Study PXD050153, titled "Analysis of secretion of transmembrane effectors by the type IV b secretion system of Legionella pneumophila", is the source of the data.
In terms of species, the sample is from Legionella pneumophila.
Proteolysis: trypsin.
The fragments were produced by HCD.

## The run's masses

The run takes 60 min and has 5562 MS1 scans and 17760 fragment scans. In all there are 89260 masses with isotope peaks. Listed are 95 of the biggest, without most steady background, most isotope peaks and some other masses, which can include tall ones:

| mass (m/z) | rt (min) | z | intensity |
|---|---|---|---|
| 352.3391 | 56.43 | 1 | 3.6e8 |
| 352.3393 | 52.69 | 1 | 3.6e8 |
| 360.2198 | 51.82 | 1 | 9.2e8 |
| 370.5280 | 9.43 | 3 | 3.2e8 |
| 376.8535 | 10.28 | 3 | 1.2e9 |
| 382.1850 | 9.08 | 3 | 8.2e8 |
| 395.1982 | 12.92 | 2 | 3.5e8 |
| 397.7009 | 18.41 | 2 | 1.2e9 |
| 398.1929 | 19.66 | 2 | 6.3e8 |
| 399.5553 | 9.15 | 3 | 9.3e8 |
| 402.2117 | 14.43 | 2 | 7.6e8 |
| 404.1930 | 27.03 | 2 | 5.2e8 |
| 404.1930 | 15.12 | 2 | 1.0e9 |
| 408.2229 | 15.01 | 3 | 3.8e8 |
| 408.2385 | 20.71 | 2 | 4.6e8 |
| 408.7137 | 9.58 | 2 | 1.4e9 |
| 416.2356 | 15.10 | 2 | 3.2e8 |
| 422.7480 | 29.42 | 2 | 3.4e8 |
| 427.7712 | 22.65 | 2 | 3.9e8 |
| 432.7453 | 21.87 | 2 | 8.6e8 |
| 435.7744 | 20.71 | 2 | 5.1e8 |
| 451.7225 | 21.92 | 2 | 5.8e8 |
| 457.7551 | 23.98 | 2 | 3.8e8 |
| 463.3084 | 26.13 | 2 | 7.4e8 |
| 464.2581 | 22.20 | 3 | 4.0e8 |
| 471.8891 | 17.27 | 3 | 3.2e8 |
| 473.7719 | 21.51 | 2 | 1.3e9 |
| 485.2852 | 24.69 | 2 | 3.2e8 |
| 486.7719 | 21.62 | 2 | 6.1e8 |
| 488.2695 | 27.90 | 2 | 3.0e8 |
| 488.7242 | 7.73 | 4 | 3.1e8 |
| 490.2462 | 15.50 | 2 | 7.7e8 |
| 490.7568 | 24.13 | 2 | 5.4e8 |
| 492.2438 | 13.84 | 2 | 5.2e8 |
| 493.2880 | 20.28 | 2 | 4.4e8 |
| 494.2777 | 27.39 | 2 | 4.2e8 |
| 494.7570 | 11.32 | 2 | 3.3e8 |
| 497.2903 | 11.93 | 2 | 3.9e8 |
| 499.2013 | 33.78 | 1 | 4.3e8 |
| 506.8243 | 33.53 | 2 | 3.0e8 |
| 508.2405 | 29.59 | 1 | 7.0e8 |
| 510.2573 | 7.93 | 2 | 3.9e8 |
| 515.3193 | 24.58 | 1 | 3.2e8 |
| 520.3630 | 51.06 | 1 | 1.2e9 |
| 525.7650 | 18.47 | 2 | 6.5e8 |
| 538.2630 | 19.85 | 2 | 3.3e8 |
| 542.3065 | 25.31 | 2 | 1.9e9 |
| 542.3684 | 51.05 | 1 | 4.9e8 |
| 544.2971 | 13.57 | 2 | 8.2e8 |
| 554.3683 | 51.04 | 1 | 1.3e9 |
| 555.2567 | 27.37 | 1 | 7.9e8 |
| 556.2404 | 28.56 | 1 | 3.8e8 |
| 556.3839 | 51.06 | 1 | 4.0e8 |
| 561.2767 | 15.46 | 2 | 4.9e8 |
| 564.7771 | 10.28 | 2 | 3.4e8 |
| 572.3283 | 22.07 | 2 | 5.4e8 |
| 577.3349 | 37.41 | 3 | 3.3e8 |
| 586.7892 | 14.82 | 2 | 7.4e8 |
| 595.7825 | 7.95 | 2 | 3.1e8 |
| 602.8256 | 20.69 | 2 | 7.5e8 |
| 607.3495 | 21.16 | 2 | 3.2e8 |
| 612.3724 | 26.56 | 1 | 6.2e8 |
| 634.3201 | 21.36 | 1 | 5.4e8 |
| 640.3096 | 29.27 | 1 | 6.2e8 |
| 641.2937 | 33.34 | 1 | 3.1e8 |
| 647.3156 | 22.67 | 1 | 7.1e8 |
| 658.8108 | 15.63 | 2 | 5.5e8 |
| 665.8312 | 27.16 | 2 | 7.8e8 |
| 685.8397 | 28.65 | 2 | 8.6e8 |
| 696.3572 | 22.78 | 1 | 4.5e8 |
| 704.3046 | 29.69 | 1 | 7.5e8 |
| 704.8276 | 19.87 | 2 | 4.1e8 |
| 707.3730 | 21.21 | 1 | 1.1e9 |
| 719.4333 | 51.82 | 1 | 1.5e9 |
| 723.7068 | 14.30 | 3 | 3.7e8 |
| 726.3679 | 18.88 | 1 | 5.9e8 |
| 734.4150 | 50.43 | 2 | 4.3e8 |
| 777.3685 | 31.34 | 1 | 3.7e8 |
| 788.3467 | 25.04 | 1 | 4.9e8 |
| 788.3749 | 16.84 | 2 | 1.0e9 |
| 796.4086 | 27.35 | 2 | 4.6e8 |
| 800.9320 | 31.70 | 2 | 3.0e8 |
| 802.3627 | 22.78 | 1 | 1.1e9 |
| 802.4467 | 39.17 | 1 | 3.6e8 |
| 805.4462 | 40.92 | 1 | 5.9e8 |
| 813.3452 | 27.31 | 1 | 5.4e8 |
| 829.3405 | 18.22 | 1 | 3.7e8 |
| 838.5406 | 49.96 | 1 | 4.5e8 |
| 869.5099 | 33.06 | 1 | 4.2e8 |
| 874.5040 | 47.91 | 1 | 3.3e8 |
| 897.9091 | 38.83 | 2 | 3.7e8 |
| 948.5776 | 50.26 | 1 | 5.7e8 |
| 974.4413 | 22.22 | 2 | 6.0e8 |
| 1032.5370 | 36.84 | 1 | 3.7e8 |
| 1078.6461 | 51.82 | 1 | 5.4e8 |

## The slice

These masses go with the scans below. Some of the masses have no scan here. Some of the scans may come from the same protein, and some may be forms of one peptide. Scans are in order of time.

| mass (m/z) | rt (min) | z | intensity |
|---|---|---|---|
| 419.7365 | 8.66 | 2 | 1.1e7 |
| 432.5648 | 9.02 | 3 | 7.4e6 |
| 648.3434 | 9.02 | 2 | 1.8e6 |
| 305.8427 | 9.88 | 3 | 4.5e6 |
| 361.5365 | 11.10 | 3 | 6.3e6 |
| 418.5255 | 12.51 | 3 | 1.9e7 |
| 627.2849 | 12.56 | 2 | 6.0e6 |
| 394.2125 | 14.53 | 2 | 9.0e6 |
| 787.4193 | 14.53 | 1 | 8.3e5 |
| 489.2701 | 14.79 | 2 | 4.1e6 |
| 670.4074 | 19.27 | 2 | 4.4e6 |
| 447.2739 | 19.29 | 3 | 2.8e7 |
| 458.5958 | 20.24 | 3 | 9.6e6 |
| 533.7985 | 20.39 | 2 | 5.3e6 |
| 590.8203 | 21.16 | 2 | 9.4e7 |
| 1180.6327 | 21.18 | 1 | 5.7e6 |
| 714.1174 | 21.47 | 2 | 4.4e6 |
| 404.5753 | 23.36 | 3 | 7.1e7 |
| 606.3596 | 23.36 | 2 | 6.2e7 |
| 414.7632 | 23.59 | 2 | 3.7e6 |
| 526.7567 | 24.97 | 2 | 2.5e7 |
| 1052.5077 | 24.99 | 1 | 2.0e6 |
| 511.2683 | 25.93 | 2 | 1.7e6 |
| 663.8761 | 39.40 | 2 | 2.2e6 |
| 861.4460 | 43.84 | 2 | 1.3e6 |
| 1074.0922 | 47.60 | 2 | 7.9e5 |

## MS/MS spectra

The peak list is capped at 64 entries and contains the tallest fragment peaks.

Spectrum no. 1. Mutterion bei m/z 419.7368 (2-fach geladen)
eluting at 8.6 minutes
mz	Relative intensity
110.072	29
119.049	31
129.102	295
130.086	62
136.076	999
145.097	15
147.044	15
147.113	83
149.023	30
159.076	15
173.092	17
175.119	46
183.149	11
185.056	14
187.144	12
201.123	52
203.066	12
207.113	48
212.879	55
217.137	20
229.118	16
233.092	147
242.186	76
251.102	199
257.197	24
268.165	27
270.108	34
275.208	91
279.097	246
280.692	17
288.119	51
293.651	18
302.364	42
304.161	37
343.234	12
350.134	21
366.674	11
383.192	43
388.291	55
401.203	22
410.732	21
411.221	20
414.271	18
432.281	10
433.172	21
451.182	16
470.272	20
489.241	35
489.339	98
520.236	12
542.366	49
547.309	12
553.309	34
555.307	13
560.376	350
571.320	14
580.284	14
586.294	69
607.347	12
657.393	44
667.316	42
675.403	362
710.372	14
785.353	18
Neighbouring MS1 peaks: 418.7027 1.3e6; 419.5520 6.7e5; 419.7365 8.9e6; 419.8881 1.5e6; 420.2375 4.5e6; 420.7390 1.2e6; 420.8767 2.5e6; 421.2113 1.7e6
What each peak is: 147.113 is y1 +K, 275.208 is y2 +K, 388.291 is y3 +L, 489.339 is y4 +T, 560.376 is y5 +A, 280.692 is y5 2+, 675.403 is y6 +D, 279.097 is b2 +YD, 350.134 is b3 +A, 451.182 is b4 +T, 129.102 is y1-H2O, 130.086 is y1-NH3, 257.197 is y2-H2O, 542.366 is y5-H2O, 657.393 is y6-H2O, 433.172 is b4-H2O, 251.102 is a2, 410.732 is prec-H2O 2+, 411.221 is prec-NH3 2+, 145.097 is internal AT-CO, 173.092 is internal AT, 242.186 is internal LK, 270.108 is internal DAT-H2O, 288.119 is internal DAT, 343.234 is internal TLK, 401.203 is internal DATL, 414.271 is internal ATLK, 136.076 is immonium Y
Possible sequences:
1. YDATLKK | 99%
Source protein: Lipoprotein (JBJ86_06510, A0AAN5Q350)

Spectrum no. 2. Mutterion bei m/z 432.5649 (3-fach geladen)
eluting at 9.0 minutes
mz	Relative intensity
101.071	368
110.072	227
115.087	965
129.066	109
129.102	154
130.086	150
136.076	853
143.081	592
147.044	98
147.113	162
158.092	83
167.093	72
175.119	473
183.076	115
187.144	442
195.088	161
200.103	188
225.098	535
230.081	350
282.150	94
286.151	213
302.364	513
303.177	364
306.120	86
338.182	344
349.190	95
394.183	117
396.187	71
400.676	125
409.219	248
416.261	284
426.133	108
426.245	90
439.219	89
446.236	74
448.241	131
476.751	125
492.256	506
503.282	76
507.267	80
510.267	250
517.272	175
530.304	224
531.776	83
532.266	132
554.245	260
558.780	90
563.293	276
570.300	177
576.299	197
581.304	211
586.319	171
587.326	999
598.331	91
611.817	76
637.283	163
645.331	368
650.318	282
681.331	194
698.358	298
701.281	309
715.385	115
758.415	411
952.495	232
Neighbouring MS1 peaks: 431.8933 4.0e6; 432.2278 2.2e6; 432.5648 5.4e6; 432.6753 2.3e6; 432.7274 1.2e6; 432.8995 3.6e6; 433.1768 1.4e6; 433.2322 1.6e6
What each peak is: 175.119 is y1 +R, 303.177 is y2 +Q, 416.261 is y3 +I, 530.304 is y4 +N, 587.326 is y5 +G, 715.385 is y6 +Q, 225.098 is b2 +SH, 338.182 is b3 +I, 409.219 is b4 +A, 510.267 is b5 +T, 581.304 is b6 +A, 158.092 is y1-NH3, 286.151 is y2-NH3, 570.300 is y5-NH3, 698.358 is y6-NH3, 492.256 is b5-H2O, 563.293 is b6-H2O, 282.150 is b6-H2O 2+, 101.071 is immonium Q, 110.072 is immonium H
Possible sequences:
1. SHIATAQGNIQR | 99%
Source protein: Flagellar secretion chaperone FliS (fliS, A0AAQ2DM61)

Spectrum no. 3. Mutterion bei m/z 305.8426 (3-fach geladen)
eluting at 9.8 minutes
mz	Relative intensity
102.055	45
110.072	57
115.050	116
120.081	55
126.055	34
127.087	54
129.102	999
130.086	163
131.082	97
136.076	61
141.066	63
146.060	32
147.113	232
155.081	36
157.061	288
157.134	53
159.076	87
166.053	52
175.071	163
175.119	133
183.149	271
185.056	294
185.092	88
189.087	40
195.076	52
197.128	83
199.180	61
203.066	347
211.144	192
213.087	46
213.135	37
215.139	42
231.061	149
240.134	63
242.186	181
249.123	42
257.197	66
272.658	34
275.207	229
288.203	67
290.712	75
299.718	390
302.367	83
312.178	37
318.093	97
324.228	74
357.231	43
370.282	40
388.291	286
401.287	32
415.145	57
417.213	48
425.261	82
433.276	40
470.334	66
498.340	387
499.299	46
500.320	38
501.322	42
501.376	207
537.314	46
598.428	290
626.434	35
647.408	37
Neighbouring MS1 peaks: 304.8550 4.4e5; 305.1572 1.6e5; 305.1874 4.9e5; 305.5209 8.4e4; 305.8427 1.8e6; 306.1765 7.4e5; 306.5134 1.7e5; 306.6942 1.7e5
What each peak is: 147.113 is y1 +K, 275.207 is y2 +K, 388.291 is y3 +I, 501.376 is y4 +I, 598.428 is y5 +P, 299.718 is y5 2+, 357.231 is y6 2+ +D, 203.066 is b2 +SD, 318.093 is b3 +D, 415.145 is b4 +P, 129.102 is y1-H2O, 130.086 is y1-NH3, 257.197 is y2-H2O, 370.282 is y3-H2O, 185.056 is b2-H2O, 175.071 is a2, 324.228 is internal PII
Possible sequences:
1. SDDPIIKK | 99%
Source protein: Lipoprotein (JBJ86_06510, A0AAN5Q350)

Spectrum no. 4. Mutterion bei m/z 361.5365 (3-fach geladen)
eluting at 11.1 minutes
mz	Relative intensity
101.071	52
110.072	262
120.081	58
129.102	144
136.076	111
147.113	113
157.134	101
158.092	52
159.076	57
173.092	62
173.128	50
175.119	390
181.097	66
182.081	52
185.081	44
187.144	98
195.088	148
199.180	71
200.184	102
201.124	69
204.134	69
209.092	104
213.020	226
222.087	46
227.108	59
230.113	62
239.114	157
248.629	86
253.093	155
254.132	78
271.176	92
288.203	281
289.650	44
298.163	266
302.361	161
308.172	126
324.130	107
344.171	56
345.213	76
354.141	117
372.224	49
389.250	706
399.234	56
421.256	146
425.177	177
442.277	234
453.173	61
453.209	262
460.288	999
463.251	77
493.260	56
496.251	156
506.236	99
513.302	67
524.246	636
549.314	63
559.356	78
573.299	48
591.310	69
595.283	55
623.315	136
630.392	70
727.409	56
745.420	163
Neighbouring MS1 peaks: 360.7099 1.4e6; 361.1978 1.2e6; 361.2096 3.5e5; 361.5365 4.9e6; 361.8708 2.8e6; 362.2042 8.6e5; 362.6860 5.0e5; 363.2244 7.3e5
What each peak is: 175.119 is y1 +R, 288.203 is y2 +I, 389.250 is y3 +T, 460.288 is y4 +A, 559.356 is y5 +V, 630.392 is y6 +A, 745.420 is y7 +D, 201.124 is b2 +VT, 453.209 is b4 +HD, 227.108 is b4 2+, 524.246 is b5 +A, 623.315 is b6 +V, 158.092 is y1-NH3, 271.176 is y2-NH3, 372.224 is y3-NH3, 442.277 is y4-H2O, 727.409 is y7-H2O, 506.236 is b5-H2O, 173.128 is a2, 496.251 is a5, 173.092 is internal AT, 239.114 is internal TH, 253.093 is internal HD, 324.130 is internal HDA, 354.141 is internal THD, 425.177 is internal THDA, 110.072 is immonium H
Possible sequences:
1. VTHDAVATIR | 99%
Source protein: Nodulation protein NfeD (NCTC12000_03171, A0A378KH66)

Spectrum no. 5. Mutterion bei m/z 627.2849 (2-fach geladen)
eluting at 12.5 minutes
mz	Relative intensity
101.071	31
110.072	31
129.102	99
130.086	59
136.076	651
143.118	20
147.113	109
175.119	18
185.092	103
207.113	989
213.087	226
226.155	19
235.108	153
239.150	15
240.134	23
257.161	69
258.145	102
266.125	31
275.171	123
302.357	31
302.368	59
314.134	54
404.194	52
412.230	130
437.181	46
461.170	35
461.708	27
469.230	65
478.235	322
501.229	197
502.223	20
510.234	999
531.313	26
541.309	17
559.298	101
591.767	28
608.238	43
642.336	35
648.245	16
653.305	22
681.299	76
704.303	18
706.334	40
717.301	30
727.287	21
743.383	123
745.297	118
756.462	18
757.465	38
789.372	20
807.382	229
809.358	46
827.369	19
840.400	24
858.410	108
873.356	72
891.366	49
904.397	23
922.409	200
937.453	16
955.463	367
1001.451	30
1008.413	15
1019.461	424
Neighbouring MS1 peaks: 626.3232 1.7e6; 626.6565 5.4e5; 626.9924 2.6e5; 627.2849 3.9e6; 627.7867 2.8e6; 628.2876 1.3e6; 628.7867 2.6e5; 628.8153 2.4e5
What each peak is: 147.113 is y1 +K, 275.171 is y2 +Q, 412.230 is y3 +H, 559.298 is y4 +F, 706.334 is y5 +M[Oxidation], 807.382 is y6 +T, 404.194 is y6 2+, 922.409 is y7 +D, 461.708 is y7 2+, 1019.461 is y8 +P, 510.234 is y8 2+, 591.767 is y9 2+ +Y, 235.108 is b2 +AY, 129.102 is y1-H2O, 130.086 is y1-NH3, 257.161 is y2-H2O, 258.145 is y2-NH3, 642.336 is y5-CH4SO, 743.383 is y6-CH4SO, 789.372 is y6-H2O, 858.410 is y7-CH4SO, 904.397 is y7-H2O, 955.463 is y8-CH4SO, 1001.451 is y8-H2O, 478.235 is y8-CH4SO 2+, 501.229 is y8-H2O 2+, 207.113 is a2, 185.092 is internal PD-CO, 213.087 is internal PD, 266.125 is internal HQ, 314.134 is internal PDT, 461.170 is internal PDTM[Oxidation], 608.238 is internal PDTM[Oxidation]F, 745.297 is internal PDTM[Oxidation]FH, 101.071 is immonium Q, 110.072 is immonium H, 136.076 is immonium Y
Possible sequences:
1. AYPDTM[Oxidation]FHQK | 99%
Source protein: Lipoprotein (JBJ86_06510, A0AAN5Q350)

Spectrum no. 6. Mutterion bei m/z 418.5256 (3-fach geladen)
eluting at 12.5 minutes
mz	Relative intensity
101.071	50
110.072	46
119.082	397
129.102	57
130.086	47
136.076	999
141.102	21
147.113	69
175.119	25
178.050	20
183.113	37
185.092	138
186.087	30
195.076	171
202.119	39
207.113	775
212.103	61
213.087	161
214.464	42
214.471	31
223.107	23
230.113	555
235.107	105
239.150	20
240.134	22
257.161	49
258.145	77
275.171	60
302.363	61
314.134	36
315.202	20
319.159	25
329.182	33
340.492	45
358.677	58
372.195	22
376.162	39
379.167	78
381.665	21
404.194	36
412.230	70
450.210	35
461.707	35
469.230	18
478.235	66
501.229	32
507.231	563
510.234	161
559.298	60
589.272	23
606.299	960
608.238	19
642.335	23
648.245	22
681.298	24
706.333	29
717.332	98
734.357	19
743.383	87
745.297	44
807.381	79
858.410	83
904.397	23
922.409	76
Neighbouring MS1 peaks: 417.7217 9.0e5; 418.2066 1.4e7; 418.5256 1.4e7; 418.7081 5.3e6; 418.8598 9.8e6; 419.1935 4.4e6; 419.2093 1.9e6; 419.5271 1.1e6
The same neutral mass as scan 5, at another charge and at about the same time. Recurring here: that scan's y3, y4, y5, y6, y6 2+, y7, y7 2+ and y8 2+.
What each peak is: 147.113 is y1 +K, 275.171 is y2 +Q, 412.230 is y3 +H, 559.298 is y4 +F, 706.333 is y5 +M[Oxidation], 807.381 is y6 +T, 404.194 is y6 2+, 922.409 is y7 +D, 461.707 is y7 2+, 510.234 is y8 2+ +P, 340.492 is y8 3+, 235.107 is b2 +AY, 129.102 is y1-H2O, 130.086 is y1-NH3, 257.161 is y2-H2O, 258.145 is y2-NH3, 642.335 is y5-CH4SO, 743.383 is y6-CH4SO, 372.195 is y6-CH4SO 2+, 858.410 is y7-CH4SO, 904.397 is y7-H2O, 478.235 is y8-CH4SO 2+, 501.229 is y8-H2O 2+, 207.113 is a2, 314.134 is internal PDT, 608.238 is internal PDTM[Oxidation]F, 745.297 is internal PDTM[Oxidation]FH, 101.071 is immonium Q, 110.072 is immonium H, 136.076 is immonium Y
Possible sequences:
1. AYPDTM[Oxidation]FHQK | 99%
Source protein: Lipoprotein (JBJ86_06510, A0AAN5Q350)

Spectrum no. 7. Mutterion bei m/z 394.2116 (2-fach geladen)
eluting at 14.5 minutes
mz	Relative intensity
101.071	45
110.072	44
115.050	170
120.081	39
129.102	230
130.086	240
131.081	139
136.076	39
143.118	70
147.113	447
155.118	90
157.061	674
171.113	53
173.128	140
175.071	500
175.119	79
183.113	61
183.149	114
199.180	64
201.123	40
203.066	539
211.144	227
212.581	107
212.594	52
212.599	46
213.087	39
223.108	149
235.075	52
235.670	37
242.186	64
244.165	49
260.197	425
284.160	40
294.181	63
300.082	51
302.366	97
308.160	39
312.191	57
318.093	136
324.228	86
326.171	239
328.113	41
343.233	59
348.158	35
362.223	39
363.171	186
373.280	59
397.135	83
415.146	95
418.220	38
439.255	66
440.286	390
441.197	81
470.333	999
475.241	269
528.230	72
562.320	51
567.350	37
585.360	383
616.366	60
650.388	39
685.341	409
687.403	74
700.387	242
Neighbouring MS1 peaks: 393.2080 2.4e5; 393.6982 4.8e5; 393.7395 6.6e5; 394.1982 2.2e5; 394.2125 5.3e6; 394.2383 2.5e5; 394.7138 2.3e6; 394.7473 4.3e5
Compared with scan 3, the neutral mass is about 128.10 Da lighter. Shared peaks include scan 3's b2, b3, b4 and y1. Moved by the same mass, divided by the ion's charge: that scan's y3 to 260.197 (y2 here), y4 to 373.280 (y3 here), y5 to 470.333 (y4 here), y5 2+ to 235.670 (y4 2+ here).
What each peak is: 147.113 is y1 +K, 260.197 is y2 +I, 373.280 is y3 +I, 470.333 is y4 +P, 235.670 is y4 2+, 585.360 is y5 +D, 700.387 is y6 +D, 203.066 is b2 +SD, 318.093 is b3 +D, 415.146 is b4 +P, 528.230 is b5 +I, 129.102 is y1-H2O, 130.086 is y1-NH3, 242.186 is y2-H2O, 567.350 is y5-H2O, 300.082 is b3-H2O, 397.135 is b4-H2O, 175.071 is a2, 183.149 is internal PI-CO, 211.144 is internal PI, 213.087 is internal DP, 324.228 is internal PII, 326.171 is internal DPI, 328.113 is internal DDP, 439.255 is internal DPII, 441.197 is internal DDPI
Possible sequences:
1. SDDPIIK | 90%
Source protein: Lipoprotein (JBJ86_06510, A0AAN5Q350)

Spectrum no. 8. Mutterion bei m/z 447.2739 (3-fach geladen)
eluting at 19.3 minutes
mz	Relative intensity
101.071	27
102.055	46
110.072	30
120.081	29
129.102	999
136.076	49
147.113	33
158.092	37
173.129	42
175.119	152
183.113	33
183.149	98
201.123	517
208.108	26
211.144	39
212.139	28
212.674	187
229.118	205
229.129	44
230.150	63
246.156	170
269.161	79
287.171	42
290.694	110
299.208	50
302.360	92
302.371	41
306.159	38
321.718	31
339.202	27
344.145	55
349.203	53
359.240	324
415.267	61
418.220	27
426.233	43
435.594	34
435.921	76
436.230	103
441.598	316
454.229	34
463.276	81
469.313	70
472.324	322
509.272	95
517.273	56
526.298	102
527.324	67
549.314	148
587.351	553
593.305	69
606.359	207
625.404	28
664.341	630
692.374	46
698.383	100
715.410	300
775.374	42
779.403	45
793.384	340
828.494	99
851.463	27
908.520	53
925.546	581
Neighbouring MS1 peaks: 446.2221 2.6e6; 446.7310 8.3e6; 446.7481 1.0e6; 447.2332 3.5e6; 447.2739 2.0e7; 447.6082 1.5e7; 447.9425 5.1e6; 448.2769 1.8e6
What each peak is: 175.119 is y1 +R, 246.156 is y2 +A, 359.240 is y3 +I, 472.324 is y4 +L, 587.351 is y5 +D, 715.410 is y6 +Q, 828.494 is y7 +L, 925.546 is y8 +P, 463.276 is y8 2+, 527.324 is y9 2+ +K, 606.359 is y11 2+ +GT, 287.171 is b3 +KGT, 415.267 is b4 +K, 625.404 is b6 +PL, 158.092 is y1-NH3, 229.129 is y2-NH3, 698.383 is y6-NH3, 349.203 is y6-H2O 2+, 908.520 is y8-NH3, 269.161 is b3-H2O, 851.463 is b8-NH3, 426.233 is b8-NH3 2+, 441.598 is prec-NH3 3+, 183.149 is internal PL-CO, 201.123 is internal DL-CO, 211.144 is internal PL, 212.139 is internal TK-H2O, 229.118 is internal DL, 230.150 is internal TK, 339.202 is internal PLQ, 454.229 is internal PLQD, 101.071 is immonium Q
Possible sequences:
1. KGTKPLQDLIAR | 99%
Source protein: Lipoprotein (JBJ86_06510, A0AAN5Q350)

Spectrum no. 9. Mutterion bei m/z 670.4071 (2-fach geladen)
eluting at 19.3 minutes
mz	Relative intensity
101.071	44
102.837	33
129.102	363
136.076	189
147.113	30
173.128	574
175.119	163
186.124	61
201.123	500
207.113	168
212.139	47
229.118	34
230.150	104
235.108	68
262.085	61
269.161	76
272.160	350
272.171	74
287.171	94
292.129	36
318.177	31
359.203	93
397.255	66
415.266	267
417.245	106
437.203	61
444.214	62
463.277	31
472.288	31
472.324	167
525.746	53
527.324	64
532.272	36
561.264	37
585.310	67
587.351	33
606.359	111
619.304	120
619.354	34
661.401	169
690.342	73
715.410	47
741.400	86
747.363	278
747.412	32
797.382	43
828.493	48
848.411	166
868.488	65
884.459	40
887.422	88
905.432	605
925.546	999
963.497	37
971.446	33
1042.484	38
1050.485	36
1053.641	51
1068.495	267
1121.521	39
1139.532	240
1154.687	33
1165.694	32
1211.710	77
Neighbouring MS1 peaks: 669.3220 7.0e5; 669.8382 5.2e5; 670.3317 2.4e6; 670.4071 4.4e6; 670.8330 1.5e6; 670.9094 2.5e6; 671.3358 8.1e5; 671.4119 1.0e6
The same neutral mass as scan 8, in a different charge state and at about the same time. Shared peaks include scan 8's y4, y5, y6, y7, y8, y8 2+, y9 2+ and y11 2+.
What each peak is: 175.119 is y1 +R, 472.324 is y4 +LIA, 587.351 is y5 +D, 715.410 is y6 +Q, 828.493 is y7 +L, 925.546 is y8 +P, 463.277 is y8 2+, 1053.641 is y9 +K, 527.324 is y9 2+, 1154.687 is y10 +T, 1211.710 is y11 +G, 606.359 is y11 2+, 186.124 is b2 +KG, 287.171 is b3 +T, 415.266 is b4 +K, 868.488 is b8, 1165.694 is b11 +LIA, 269.161 is b3-H2O, 397.255 is b4-H2O, 661.401 is prec-H2O 2+, 101.071 is immonium Q
Possible sequences:
1. KGTKPLQDLIAR | 99%
Source protein: Lipoprotein (JBJ86_06510, A0AAN5Q350)

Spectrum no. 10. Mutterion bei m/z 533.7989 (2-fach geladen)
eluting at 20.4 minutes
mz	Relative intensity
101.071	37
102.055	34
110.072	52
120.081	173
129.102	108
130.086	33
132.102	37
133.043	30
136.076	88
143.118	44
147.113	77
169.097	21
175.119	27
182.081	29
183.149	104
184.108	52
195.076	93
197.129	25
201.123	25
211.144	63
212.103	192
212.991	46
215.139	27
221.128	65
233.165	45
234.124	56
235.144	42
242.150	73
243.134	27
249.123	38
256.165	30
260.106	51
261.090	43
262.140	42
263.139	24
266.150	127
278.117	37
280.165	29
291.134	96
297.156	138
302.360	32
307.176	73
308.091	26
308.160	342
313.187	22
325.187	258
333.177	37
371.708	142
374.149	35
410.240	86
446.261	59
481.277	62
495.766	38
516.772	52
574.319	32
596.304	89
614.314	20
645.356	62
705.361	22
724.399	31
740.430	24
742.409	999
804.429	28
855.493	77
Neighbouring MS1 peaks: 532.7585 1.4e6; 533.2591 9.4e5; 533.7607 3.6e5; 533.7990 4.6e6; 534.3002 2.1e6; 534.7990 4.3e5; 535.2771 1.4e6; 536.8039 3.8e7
What each peak is: 147.113 is y1 +K, 262.140 is y2 +D, 333.177 is y3 +A, 446.261 is y4 +L, 574.319 is y5 +Q, 645.356 is y6 +A, 742.409 is y7 +P, 371.708 is y7 2+, 855.493 is y8 +L, 212.103 is b2 +NP, 325.187 is b3 +L, 129.102 is y1-H2O, 130.086 is y1-NH3, 724.399 is y7-H2O, 195.076 is b2-NH3, 307.176 is b3-H2O, 308.160 is b3-NH3, 184.108 is a2, 169.097 is internal PA, 183.149 is internal PL-CO, 211.144 is internal PL, 242.150 is internal QL, 297.156 is internal PAQ, 313.187 is internal AQL, 410.240 is internal LPAQ, 481.277 is internal PAQLA, 596.304 is internal PAQLAD, 101.071 is immonium Q
Possible sequences:
1. NPLPAQLADK | 99%
Source protein: Lipoprotein (JBJ86_06510, A0AAN5Q350)

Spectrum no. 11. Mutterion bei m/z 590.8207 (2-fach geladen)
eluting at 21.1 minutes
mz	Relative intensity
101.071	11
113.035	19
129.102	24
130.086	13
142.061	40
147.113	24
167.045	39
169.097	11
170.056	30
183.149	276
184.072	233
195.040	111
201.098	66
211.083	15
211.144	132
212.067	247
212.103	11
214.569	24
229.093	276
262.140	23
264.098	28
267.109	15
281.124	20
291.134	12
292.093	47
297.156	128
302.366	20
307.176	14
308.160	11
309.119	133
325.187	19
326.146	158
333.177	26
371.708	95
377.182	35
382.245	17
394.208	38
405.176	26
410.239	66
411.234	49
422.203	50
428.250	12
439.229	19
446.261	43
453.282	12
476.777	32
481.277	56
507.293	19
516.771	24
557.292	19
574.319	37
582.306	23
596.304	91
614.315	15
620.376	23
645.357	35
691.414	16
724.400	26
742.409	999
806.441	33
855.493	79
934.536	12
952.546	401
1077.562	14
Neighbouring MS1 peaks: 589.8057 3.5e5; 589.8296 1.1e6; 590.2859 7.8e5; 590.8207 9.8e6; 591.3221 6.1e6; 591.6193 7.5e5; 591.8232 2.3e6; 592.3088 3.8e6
Compared with scan 10, the neutral mass is about 114.04 Da heavier. The peaks in common include scan 10's y2, y3, y4, y5, y6, y7, y7 2+ and y8. Shifted by that mass: scan 10's b2 to 326.146 (b3 here), b3 to 439.229 (b4 here).
What each peak is: 147.113 is y1 +K, 262.140 is y2 +D, 333.177 is y3 +A, 446.261 is y4 +L, 574.319 is y5 +Q, 645.357 is y6 +A, 742.409 is y7 +P, 371.708 is y7 2+, 855.493 is y8 +L, 428.250 is y8 2+, 952.546 is y9 +P, 476.777 is y9 2+, 229.093 is b2 +NN, 326.146 is b3 +P, 439.229 is b4 +L, 129.102 is y1-H2O, 130.086 is y1-NH3, 557.292 is y5-NH3, 724.400 is y7-H2O, 934.536 is y9-H2O, 211.083 is b2-H2O, 212.067 is b2-NH3, 309.119 is b3-NH3, 422.203 is b4-NH3, 201.098 is a2, 411.234 is a4, 582.306 is prec-NH3 2+, 169.097 is internal PA, 183.149 is internal PL-CO, 211.144 is internal PL, 212.103 is internal NP, 297.156 is internal PAQ, 325.187 is internal NPL, 410.239 is internal LPAQ, 481.277 is internal PAQLA, 507.293 is internal PLPAQ, 596.304 is internal PAQLAD, 620.376 is internal PLPAQL, 101.071 is immonium Q
Possible sequences:
1. NNPLPAQLADK | 99%
Source protein: Lipoprotein (JBJ86_06510, A0AAN5Q350)

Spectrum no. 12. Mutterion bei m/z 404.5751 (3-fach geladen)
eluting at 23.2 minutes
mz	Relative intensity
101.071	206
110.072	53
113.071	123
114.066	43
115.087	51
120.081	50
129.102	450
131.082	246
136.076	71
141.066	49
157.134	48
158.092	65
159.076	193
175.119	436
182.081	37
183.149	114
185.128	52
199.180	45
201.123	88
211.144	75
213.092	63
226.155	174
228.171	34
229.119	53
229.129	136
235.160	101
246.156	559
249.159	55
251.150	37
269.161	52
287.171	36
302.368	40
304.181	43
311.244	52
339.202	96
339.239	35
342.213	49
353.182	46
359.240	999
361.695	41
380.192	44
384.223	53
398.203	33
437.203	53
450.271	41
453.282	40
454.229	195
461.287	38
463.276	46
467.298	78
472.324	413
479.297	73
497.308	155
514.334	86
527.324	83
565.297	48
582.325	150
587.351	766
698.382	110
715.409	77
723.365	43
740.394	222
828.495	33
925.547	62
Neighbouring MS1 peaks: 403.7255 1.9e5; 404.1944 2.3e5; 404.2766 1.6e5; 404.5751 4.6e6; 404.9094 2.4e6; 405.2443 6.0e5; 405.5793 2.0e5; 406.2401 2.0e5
Compared with scan 9, the neutral mass is about 128.10 Da lighter. Shared peaks include that scan's y1, y4, y5, y6, y7, y8, y8 2+ and y9 2+. Shifted by that mass: that scan's b3 to 159.076 (b2 here), b4 to 287.171 (b3 here), b8 to 740.394 (b7 here).
What each peak is: 175.119 is y1 +R, 246.156 is y2 +A, 359.240 is y3 +I, 472.324 is y4 +L, 587.351 is y5 +D, 715.409 is y6 +Q, 828.495 is y7 +L, 925.547 is y8 +P, 463.276 is y8 2+, 527.324 is y9 2+ +K, 159.076 is b2 +GT, 287.171 is b3 +K, 384.223 is b4 +P, 497.308 is b5 +L, 249.159 is b5 2+, 740.394 is b7 +QD, 158.092 is y1-NH3, 229.129 is y2-NH3, 342.213 is y3-NH3, 698.382 is y6-NH3, 141.066 is b2-H2O, 269.161 is b3-H2O, 479.297 is b5-H2O, 304.181 is b6-H2O 2+, 723.365 is b7-NH3, 361.695 is b7-H2O 2+, 131.082 is a2, 157.134 is internal IA-CO, 183.149 is internal PL-CO, 185.128 is internal IA, 201.123 is internal DL-CO, 211.144 is internal PL, 226.155 is internal KP, 229.119 is internal DL, 339.202 is internal PLQ, 339.239 is internal KPL, 454.229 is internal PLQD, 467.298 is internal KPLQ, 101.071 is immonium Q
Possible sequences:
1. GTKPLQDLIAR | 99%
Source protein: Lipoprotein (JBJ86_06510, A0AAN5Q350)

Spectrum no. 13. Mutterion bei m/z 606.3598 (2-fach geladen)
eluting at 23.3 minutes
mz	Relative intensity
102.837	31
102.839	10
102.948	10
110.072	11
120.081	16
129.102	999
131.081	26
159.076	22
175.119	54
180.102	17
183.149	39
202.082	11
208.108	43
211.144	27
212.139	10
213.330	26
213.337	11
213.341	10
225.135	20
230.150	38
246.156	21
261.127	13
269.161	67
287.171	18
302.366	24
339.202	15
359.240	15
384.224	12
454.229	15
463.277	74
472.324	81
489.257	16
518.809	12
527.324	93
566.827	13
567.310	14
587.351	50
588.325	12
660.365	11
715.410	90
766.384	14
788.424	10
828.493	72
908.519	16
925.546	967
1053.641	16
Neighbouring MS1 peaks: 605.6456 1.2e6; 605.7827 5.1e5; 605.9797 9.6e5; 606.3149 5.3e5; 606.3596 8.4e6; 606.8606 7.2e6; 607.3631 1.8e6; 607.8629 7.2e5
The same neutral mass as scan 12, at another charge and at about the same time. The peaks in common include scan 12's y3, y4, y5, y6, y7, y8, y8 2+ and y9 2+.
What each peak is: 175.119 is y1 +R, 246.156 is y2 +A, 359.240 is y3 +I, 472.324 is y4 +L, 587.351 is y5 +D, 715.410 is y6 +Q, 828.493 is y7 +L, 925.546 is y8 +P, 463.277 is y8 2+, 1053.641 is y9 +K, 527.324 is y9 2+, 159.076 is b2 +GT, 287.171 is b3 +K, 384.224 is b4 +P, 908.519 is y8-NH3, 518.809 is y9-NH3 2+, 269.161 is b3-H2O, 131.081 is a2, 183.149 is internal PL-CO, 211.144 is internal PL, 212.139 is internal TK-H2O, 230.150 is internal TK, 339.202 is internal PLQ, 454.229 is internal PLQD, 567.310 is internal PLQDL
Possible sequences:
1. GTKPLQDLIAR | 99%
Source protein: Lipoprotein (JBJ86_06510, A0AAN5Q350)

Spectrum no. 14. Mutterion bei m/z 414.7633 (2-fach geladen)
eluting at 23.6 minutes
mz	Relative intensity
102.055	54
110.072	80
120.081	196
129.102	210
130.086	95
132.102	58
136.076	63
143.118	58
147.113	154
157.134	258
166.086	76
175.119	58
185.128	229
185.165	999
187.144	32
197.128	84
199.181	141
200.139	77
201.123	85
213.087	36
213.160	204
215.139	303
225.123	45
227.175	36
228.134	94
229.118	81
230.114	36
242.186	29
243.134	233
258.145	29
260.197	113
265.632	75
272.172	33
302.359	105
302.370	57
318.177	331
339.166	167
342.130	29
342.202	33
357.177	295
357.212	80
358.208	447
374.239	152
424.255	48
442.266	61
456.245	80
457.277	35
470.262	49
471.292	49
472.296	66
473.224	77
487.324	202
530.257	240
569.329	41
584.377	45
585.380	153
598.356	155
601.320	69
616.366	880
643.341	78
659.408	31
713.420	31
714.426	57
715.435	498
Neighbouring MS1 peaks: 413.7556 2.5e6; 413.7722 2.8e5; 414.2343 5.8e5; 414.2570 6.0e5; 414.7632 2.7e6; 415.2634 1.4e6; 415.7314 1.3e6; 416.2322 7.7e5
What each peak is: 147.113 is y1 +K, 260.197 is y2 +I, 374.239 is y3 +N, 487.324 is y4 +L, 616.366 is y5 +E, 715.435 is y6 +V, 213.160 is b2 +IV, 342.202 is b3 +E, 569.329 is b5 +LN, 129.102 is y1-H2O, 130.086 is y1-NH3, 242.186 is y2-H2O, 357.212 is y3-NH3, 598.356 is y5-H2O, 185.165 is a2, 200.139 is internal LN-CO, 201.123 is internal VE-CO, 215.139 is internal EL-CO, 225.123 is internal EL-H2O, 228.134 is internal LN, 229.118 is internal VE, 243.134 is internal EL, 339.166 is internal ELN-H2O, 357.177 is internal ELN, 456.245 is internal VELN, 470.262 is internal ELNI, 102.055 is immonium E
Possible sequences:
1. IVELNIK | 99%
Source protein: Nodulation protein NfeD (NCTC12000_03171, A0A378KH66)

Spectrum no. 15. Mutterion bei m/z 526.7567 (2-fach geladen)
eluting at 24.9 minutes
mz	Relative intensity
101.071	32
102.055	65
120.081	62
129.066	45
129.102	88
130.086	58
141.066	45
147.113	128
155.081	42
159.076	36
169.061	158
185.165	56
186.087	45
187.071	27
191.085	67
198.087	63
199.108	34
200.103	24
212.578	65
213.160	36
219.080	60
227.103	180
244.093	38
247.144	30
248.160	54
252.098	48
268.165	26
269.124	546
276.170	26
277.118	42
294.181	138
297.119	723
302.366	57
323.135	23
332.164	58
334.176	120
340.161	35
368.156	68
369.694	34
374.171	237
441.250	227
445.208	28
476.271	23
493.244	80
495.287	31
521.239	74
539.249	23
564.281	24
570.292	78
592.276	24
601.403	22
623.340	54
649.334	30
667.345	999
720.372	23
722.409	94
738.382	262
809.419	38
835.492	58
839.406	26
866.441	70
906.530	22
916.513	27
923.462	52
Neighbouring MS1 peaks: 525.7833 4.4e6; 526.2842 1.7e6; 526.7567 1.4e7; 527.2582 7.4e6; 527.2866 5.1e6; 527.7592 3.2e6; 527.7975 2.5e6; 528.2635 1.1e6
What each peak is: 147.113 is y1 +K, 294.181 is y2 +F, 441.250 is y3 +F, 570.292 is y4 +E, 667.345 is y5 +P, 334.176 is y5 2+, 738.382 is y6 +A, 369.694 is y6 2+, 809.419 is y7 +A, 866.441 is y8 +G, 923.462 is y9 +G, 187.071 is b2 +EG, 244.093 is b3 +G, 129.102 is y1-H2O, 130.086 is y1-NH3, 276.170 is y2-H2O, 649.334 is y5-H2O, 720.372 is y6-H2O, 169.061 is b2-H2O, 297.119 is b4-H2O, 368.156 is b5-H2O, 102.055 is a1, 159.076 is a2, 101.071 is internal GA-CO, 129.066 is internal GA, 186.087 is internal GGA, 199.108 is internal PE-CO, 200.103 is internal GAA, 227.103 is internal PE, 277.118 is internal EF, 374.171 is internal PEF, 445.208 is internal APEF, 521.239 is internal PEFF, 120.081 is immonium F
Possible sequences:
1. EGGAAPEFFK | 99%
Source protein: AI-2E family transporter (ydiK, A0A2S8CD58)
Probable second peptide in the scan: M[Oxidation]AIVFVETK (2+, m/z 527.29): 219.080 is b2, 248.160 is y2, 332.164 is b3, 476.271 is y4, 623.340 is y5, 722.409 is y6, 835.492 is y7, 906.530 is y8

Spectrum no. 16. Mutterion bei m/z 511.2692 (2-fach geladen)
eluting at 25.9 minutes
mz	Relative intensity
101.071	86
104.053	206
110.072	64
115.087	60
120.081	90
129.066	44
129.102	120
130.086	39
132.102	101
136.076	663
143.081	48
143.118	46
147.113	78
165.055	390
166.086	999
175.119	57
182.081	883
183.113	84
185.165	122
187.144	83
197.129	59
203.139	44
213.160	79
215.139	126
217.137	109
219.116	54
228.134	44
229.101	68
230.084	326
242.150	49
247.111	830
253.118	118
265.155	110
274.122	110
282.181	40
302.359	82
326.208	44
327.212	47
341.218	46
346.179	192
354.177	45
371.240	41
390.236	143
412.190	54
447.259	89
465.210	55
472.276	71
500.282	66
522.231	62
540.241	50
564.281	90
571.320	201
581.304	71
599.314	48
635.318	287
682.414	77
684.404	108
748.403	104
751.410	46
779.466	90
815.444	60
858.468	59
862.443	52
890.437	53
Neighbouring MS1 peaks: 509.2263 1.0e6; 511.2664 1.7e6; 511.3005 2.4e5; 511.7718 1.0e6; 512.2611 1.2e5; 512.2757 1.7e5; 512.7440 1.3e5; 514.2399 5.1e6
What each peak is: 132.102 is y1 +L, 203.139 is y2 +A, 858.468 is y8, 522.231 is b4, 635.318 is b5 +L, 890.437 is b8 +PSA, 862.443 is a8, 136.076 is immonium Y
Possible sequences:
1. YSDRLPSAL | 70%
Source protein: AI-2E family transporter (ydiK, A0A2S8CD58), if the peptide is right

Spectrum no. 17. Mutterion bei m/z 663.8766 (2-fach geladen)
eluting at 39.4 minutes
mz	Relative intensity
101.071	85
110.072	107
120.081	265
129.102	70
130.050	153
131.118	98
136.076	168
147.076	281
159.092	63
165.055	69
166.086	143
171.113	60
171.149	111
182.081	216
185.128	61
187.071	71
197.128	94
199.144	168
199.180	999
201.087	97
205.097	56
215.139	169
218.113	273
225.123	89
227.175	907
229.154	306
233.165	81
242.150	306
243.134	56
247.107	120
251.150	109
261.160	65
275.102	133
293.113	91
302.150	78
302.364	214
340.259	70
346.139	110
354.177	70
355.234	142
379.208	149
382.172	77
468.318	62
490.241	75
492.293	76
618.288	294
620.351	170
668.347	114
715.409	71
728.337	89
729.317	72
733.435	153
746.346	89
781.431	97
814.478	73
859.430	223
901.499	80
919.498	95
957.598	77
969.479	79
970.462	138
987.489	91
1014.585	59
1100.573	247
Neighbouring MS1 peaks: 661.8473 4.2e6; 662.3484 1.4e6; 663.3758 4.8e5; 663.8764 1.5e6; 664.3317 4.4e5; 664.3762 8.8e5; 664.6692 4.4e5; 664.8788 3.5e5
What each peak is: 182.081 is y1 +Y, 618.288 is y5, 746.346 is y6 +Q, 859.430 is y7 +I, 987.489 is y8 +Q, 1100.573 is y9 +L, 227.175 is b2 +LL, 340.259 is b3 +L, 468.318 is b4 +Q, 293.113 is y2-H2O, 728.337 is y6-H2O, 729.317 is y6-NH3, 969.479 is y8-H2O, 970.462 is y8-NH3, 199.180 is a2, 171.113 is internal IG, 187.071 is internal GE, 242.150 is internal LQ, 251.150 is internal HI, 355.234 is internal LLQ, 379.208 is internal IQH, 492.293 is internal IQHI, 101.071 is immonium Q, 110.072 is immonium H, 136.076 is immonium Y
Possible sequences:
1. LLLQIQHIGEY | 99%
Source protein: AI-2E family transporter (ydiK, A0A2S8CD58)

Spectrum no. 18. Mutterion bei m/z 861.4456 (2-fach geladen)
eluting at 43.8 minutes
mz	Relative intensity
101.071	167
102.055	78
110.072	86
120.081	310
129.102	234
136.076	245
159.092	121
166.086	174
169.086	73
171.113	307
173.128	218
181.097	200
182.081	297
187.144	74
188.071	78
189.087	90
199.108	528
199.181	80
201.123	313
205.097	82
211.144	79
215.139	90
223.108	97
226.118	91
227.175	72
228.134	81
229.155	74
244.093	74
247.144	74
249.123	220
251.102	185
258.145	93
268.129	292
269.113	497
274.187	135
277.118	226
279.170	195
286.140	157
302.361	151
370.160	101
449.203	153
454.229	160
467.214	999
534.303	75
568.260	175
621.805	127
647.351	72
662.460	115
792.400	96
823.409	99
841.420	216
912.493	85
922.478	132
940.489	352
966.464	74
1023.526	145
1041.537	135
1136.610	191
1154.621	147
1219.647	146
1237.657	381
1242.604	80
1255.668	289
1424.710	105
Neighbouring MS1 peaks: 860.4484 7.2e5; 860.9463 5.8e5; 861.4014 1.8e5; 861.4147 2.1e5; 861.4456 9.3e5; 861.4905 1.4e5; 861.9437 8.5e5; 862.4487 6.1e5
What each peak is: 182.081 is y1 +Y, 269.113 is y2 +S, 370.160 is y3 +T, 467.214 is y4 +P, 568.260 is y5 +T, 277.118 is b2 +EF, 841.420 is b7, 940.489 is b8 +V, 1041.537 is b9 +T, 1154.621 is b10 +L, 1255.668 is b11 +T, 251.102 is y2-H2O, 449.203 is y4-H2O, 823.409 is b7-H2O, 922.478 is b8-H2O, 1023.526 is b9-H2O, 1136.610 is b10-H2O, 1237.657 is b11-H2O, 102.055 is a1, 249.123 is a2, 912.493 is a8, 171.113 is internal TP-CO, 173.128 is internal LS-CO, 181.097 is internal TP-H2O, 187.144 is internal TL-CO, 189.087 is internal TS, 199.108 is internal TP, 201.123 is internal LS, 215.139 is internal TL, 228.134 is internal NL, 268.129 is internal PTS-H2O, 286.140 is internal PTS, 110.072 is immonium H, 120.081 is immonium F, 136.076 is immonium Y
Possible sequences:
1. EFLSNLHVTLTPTSY | 99%
Source protein: AI-2E family transporter (ydiK, A0A2S8CD58)

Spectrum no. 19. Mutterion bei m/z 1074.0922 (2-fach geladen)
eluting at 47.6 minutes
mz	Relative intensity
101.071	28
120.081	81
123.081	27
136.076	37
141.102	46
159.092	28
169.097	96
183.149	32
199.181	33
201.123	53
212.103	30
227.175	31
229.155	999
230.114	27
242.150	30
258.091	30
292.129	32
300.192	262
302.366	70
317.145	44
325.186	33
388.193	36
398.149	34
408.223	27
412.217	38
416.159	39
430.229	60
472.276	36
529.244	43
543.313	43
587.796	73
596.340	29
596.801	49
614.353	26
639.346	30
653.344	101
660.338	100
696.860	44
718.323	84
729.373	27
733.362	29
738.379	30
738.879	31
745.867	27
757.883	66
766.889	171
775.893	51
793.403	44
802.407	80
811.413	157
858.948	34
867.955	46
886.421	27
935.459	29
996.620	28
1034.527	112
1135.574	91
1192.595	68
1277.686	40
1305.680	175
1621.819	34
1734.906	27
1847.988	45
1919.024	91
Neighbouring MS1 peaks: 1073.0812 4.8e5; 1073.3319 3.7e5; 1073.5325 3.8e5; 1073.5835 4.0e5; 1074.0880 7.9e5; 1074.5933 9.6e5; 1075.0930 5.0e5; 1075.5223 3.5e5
What each peak is: 229.155 is y2 +PL, 300.192 is y3 +A, 388.193 is b4, 733.362 is b7 +PTF, 935.459 is b9 +TT, 1034.527 is b10 +V, 1135.574 is b11 +T, 1192.595 is b12 +G, 596.801 is b12 2+, 1305.680 is b13 +I, 653.344 is b13 2+, 696.860 is b14 2+ +S, 775.893 is b16 2+ +TG, 1621.819 is b17 +A, 811.413 is b17 2+, 1734.906 is b18 +L, 867.955 is b18 2+, 1847.988 is b19 +I, 1919.024 is b20 +A, 587.796 is b12-H2O 2+, 738.379 is b15-H2O 2+, 766.889 is b16-H2O 2+, 802.407 is b17-H2O 2+, 858.948 is b18-H2O 2+, 1277.686 is a13, 141.102 is internal AP-CO, 169.097 is internal AP, 199.181 is internal LI-CO, 201.123 is internal TV, 212.103 is internal TGA-H2O, 227.175 is internal LI, 230.114 is internal TGA, 242.150 is internal GAL, 317.145 is internal STGA, 120.081 is immonium F, 738.879 is b15-H2O 2+ M+1
Possible sequences:
1. SGSRPTFTTVTGISTGALIAPL | 99%
Source protein: Lipoprotein (JBJ86_06510, A0AAN5Q350)

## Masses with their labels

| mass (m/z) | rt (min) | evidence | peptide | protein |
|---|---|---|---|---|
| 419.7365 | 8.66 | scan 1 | YDATLKK | Lipoprotein (A0AAN5Q350) |
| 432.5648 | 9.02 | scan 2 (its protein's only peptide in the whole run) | SHIATAQGNIQR | fliS (rests on one peptide) |
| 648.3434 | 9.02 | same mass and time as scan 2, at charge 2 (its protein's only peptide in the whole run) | SHIATAQGNIQR | fliS (rests on one peptide) |
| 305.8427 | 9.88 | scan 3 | SDDPIIKK | Lipoprotein (A0AAN5Q350) |
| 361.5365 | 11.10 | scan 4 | VTHDAVATIR | Nodulation protein NfeD (A0A378KH66) |
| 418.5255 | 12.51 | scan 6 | AYPDTM[Oxidation]FHQK | Lipoprotein (A0AAN5Q350) |
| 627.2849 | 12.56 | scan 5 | AYPDTM[Oxidation]FHQK | Lipoprotein (A0AAN5Q350) |
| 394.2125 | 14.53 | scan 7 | SDDPIIK | Lipoprotein (A0AAN5Q350) |
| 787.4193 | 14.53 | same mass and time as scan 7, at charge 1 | SDDPIIK | Lipoprotein (A0AAN5Q350) |
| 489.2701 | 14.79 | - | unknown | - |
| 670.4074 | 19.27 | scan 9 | KGTKPLQDLIAR | Lipoprotein (A0AAN5Q350) |
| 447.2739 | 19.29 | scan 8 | KGTKPLQDLIAR | Lipoprotein (A0AAN5Q350) |
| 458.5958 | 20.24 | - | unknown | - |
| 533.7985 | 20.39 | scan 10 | NPLPAQLADK | Lipoprotein (A0AAN5Q350) |
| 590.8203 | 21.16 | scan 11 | NNPLPAQLADK | Lipoprotein (A0AAN5Q350) |
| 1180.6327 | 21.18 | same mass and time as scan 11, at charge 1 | NNPLPAQLADK | Lipoprotein (A0AAN5Q350) |
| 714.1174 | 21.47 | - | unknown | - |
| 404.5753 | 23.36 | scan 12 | GTKPLQDLIAR | Lipoprotein (A0AAN5Q350) |
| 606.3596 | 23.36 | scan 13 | GTKPLQDLIAR | Lipoprotein (A0AAN5Q350) |
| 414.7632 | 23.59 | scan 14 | IVELNIK | Nodulation protein NfeD (A0A378KH66) |
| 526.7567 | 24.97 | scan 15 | EGGAAPEFFK | ydiK |
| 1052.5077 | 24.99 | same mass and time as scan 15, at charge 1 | EGGAAPEFFK | ydiK |
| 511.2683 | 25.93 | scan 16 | YSDRLPSAL (uncertain) | ydiK, if the peptide is right |
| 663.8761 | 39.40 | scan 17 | LLLQIQHIGEY | ydiK |
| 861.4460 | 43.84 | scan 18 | EFLSNLHVTLTPTSY | ydiK |
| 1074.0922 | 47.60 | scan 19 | SGSRPTFTTVTGISTGALIAPL | Lipoprotein (A0AAN5Q350) |

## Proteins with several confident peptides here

- Scans 1, 3, 5, 6, 7, 8, 9, 10, 11, 12, 13 and 19: 9 peptides of Lipoprotein (JBJ86_06510, A0AAN5Q350). These scans cover residues 22-32, 48-55, 67-76, 104-125, 132-138 and 166-177 of its 401 residues.
- Scans 4 and 14: 2 peptides of Nodulation protein NfeD (NCTC12000_03171, A0A378KH66). These scans cover residues 92-98 and 212-221 of its 501 residues.
- Scans 15, 17 and 18: 3 peptides of AI-2E family transporter (ydiK, A0A2S8CD58). These scans cover residues 100-109, 134-148 and 181-191 of its 350 residues. Scan 16 may belong here too.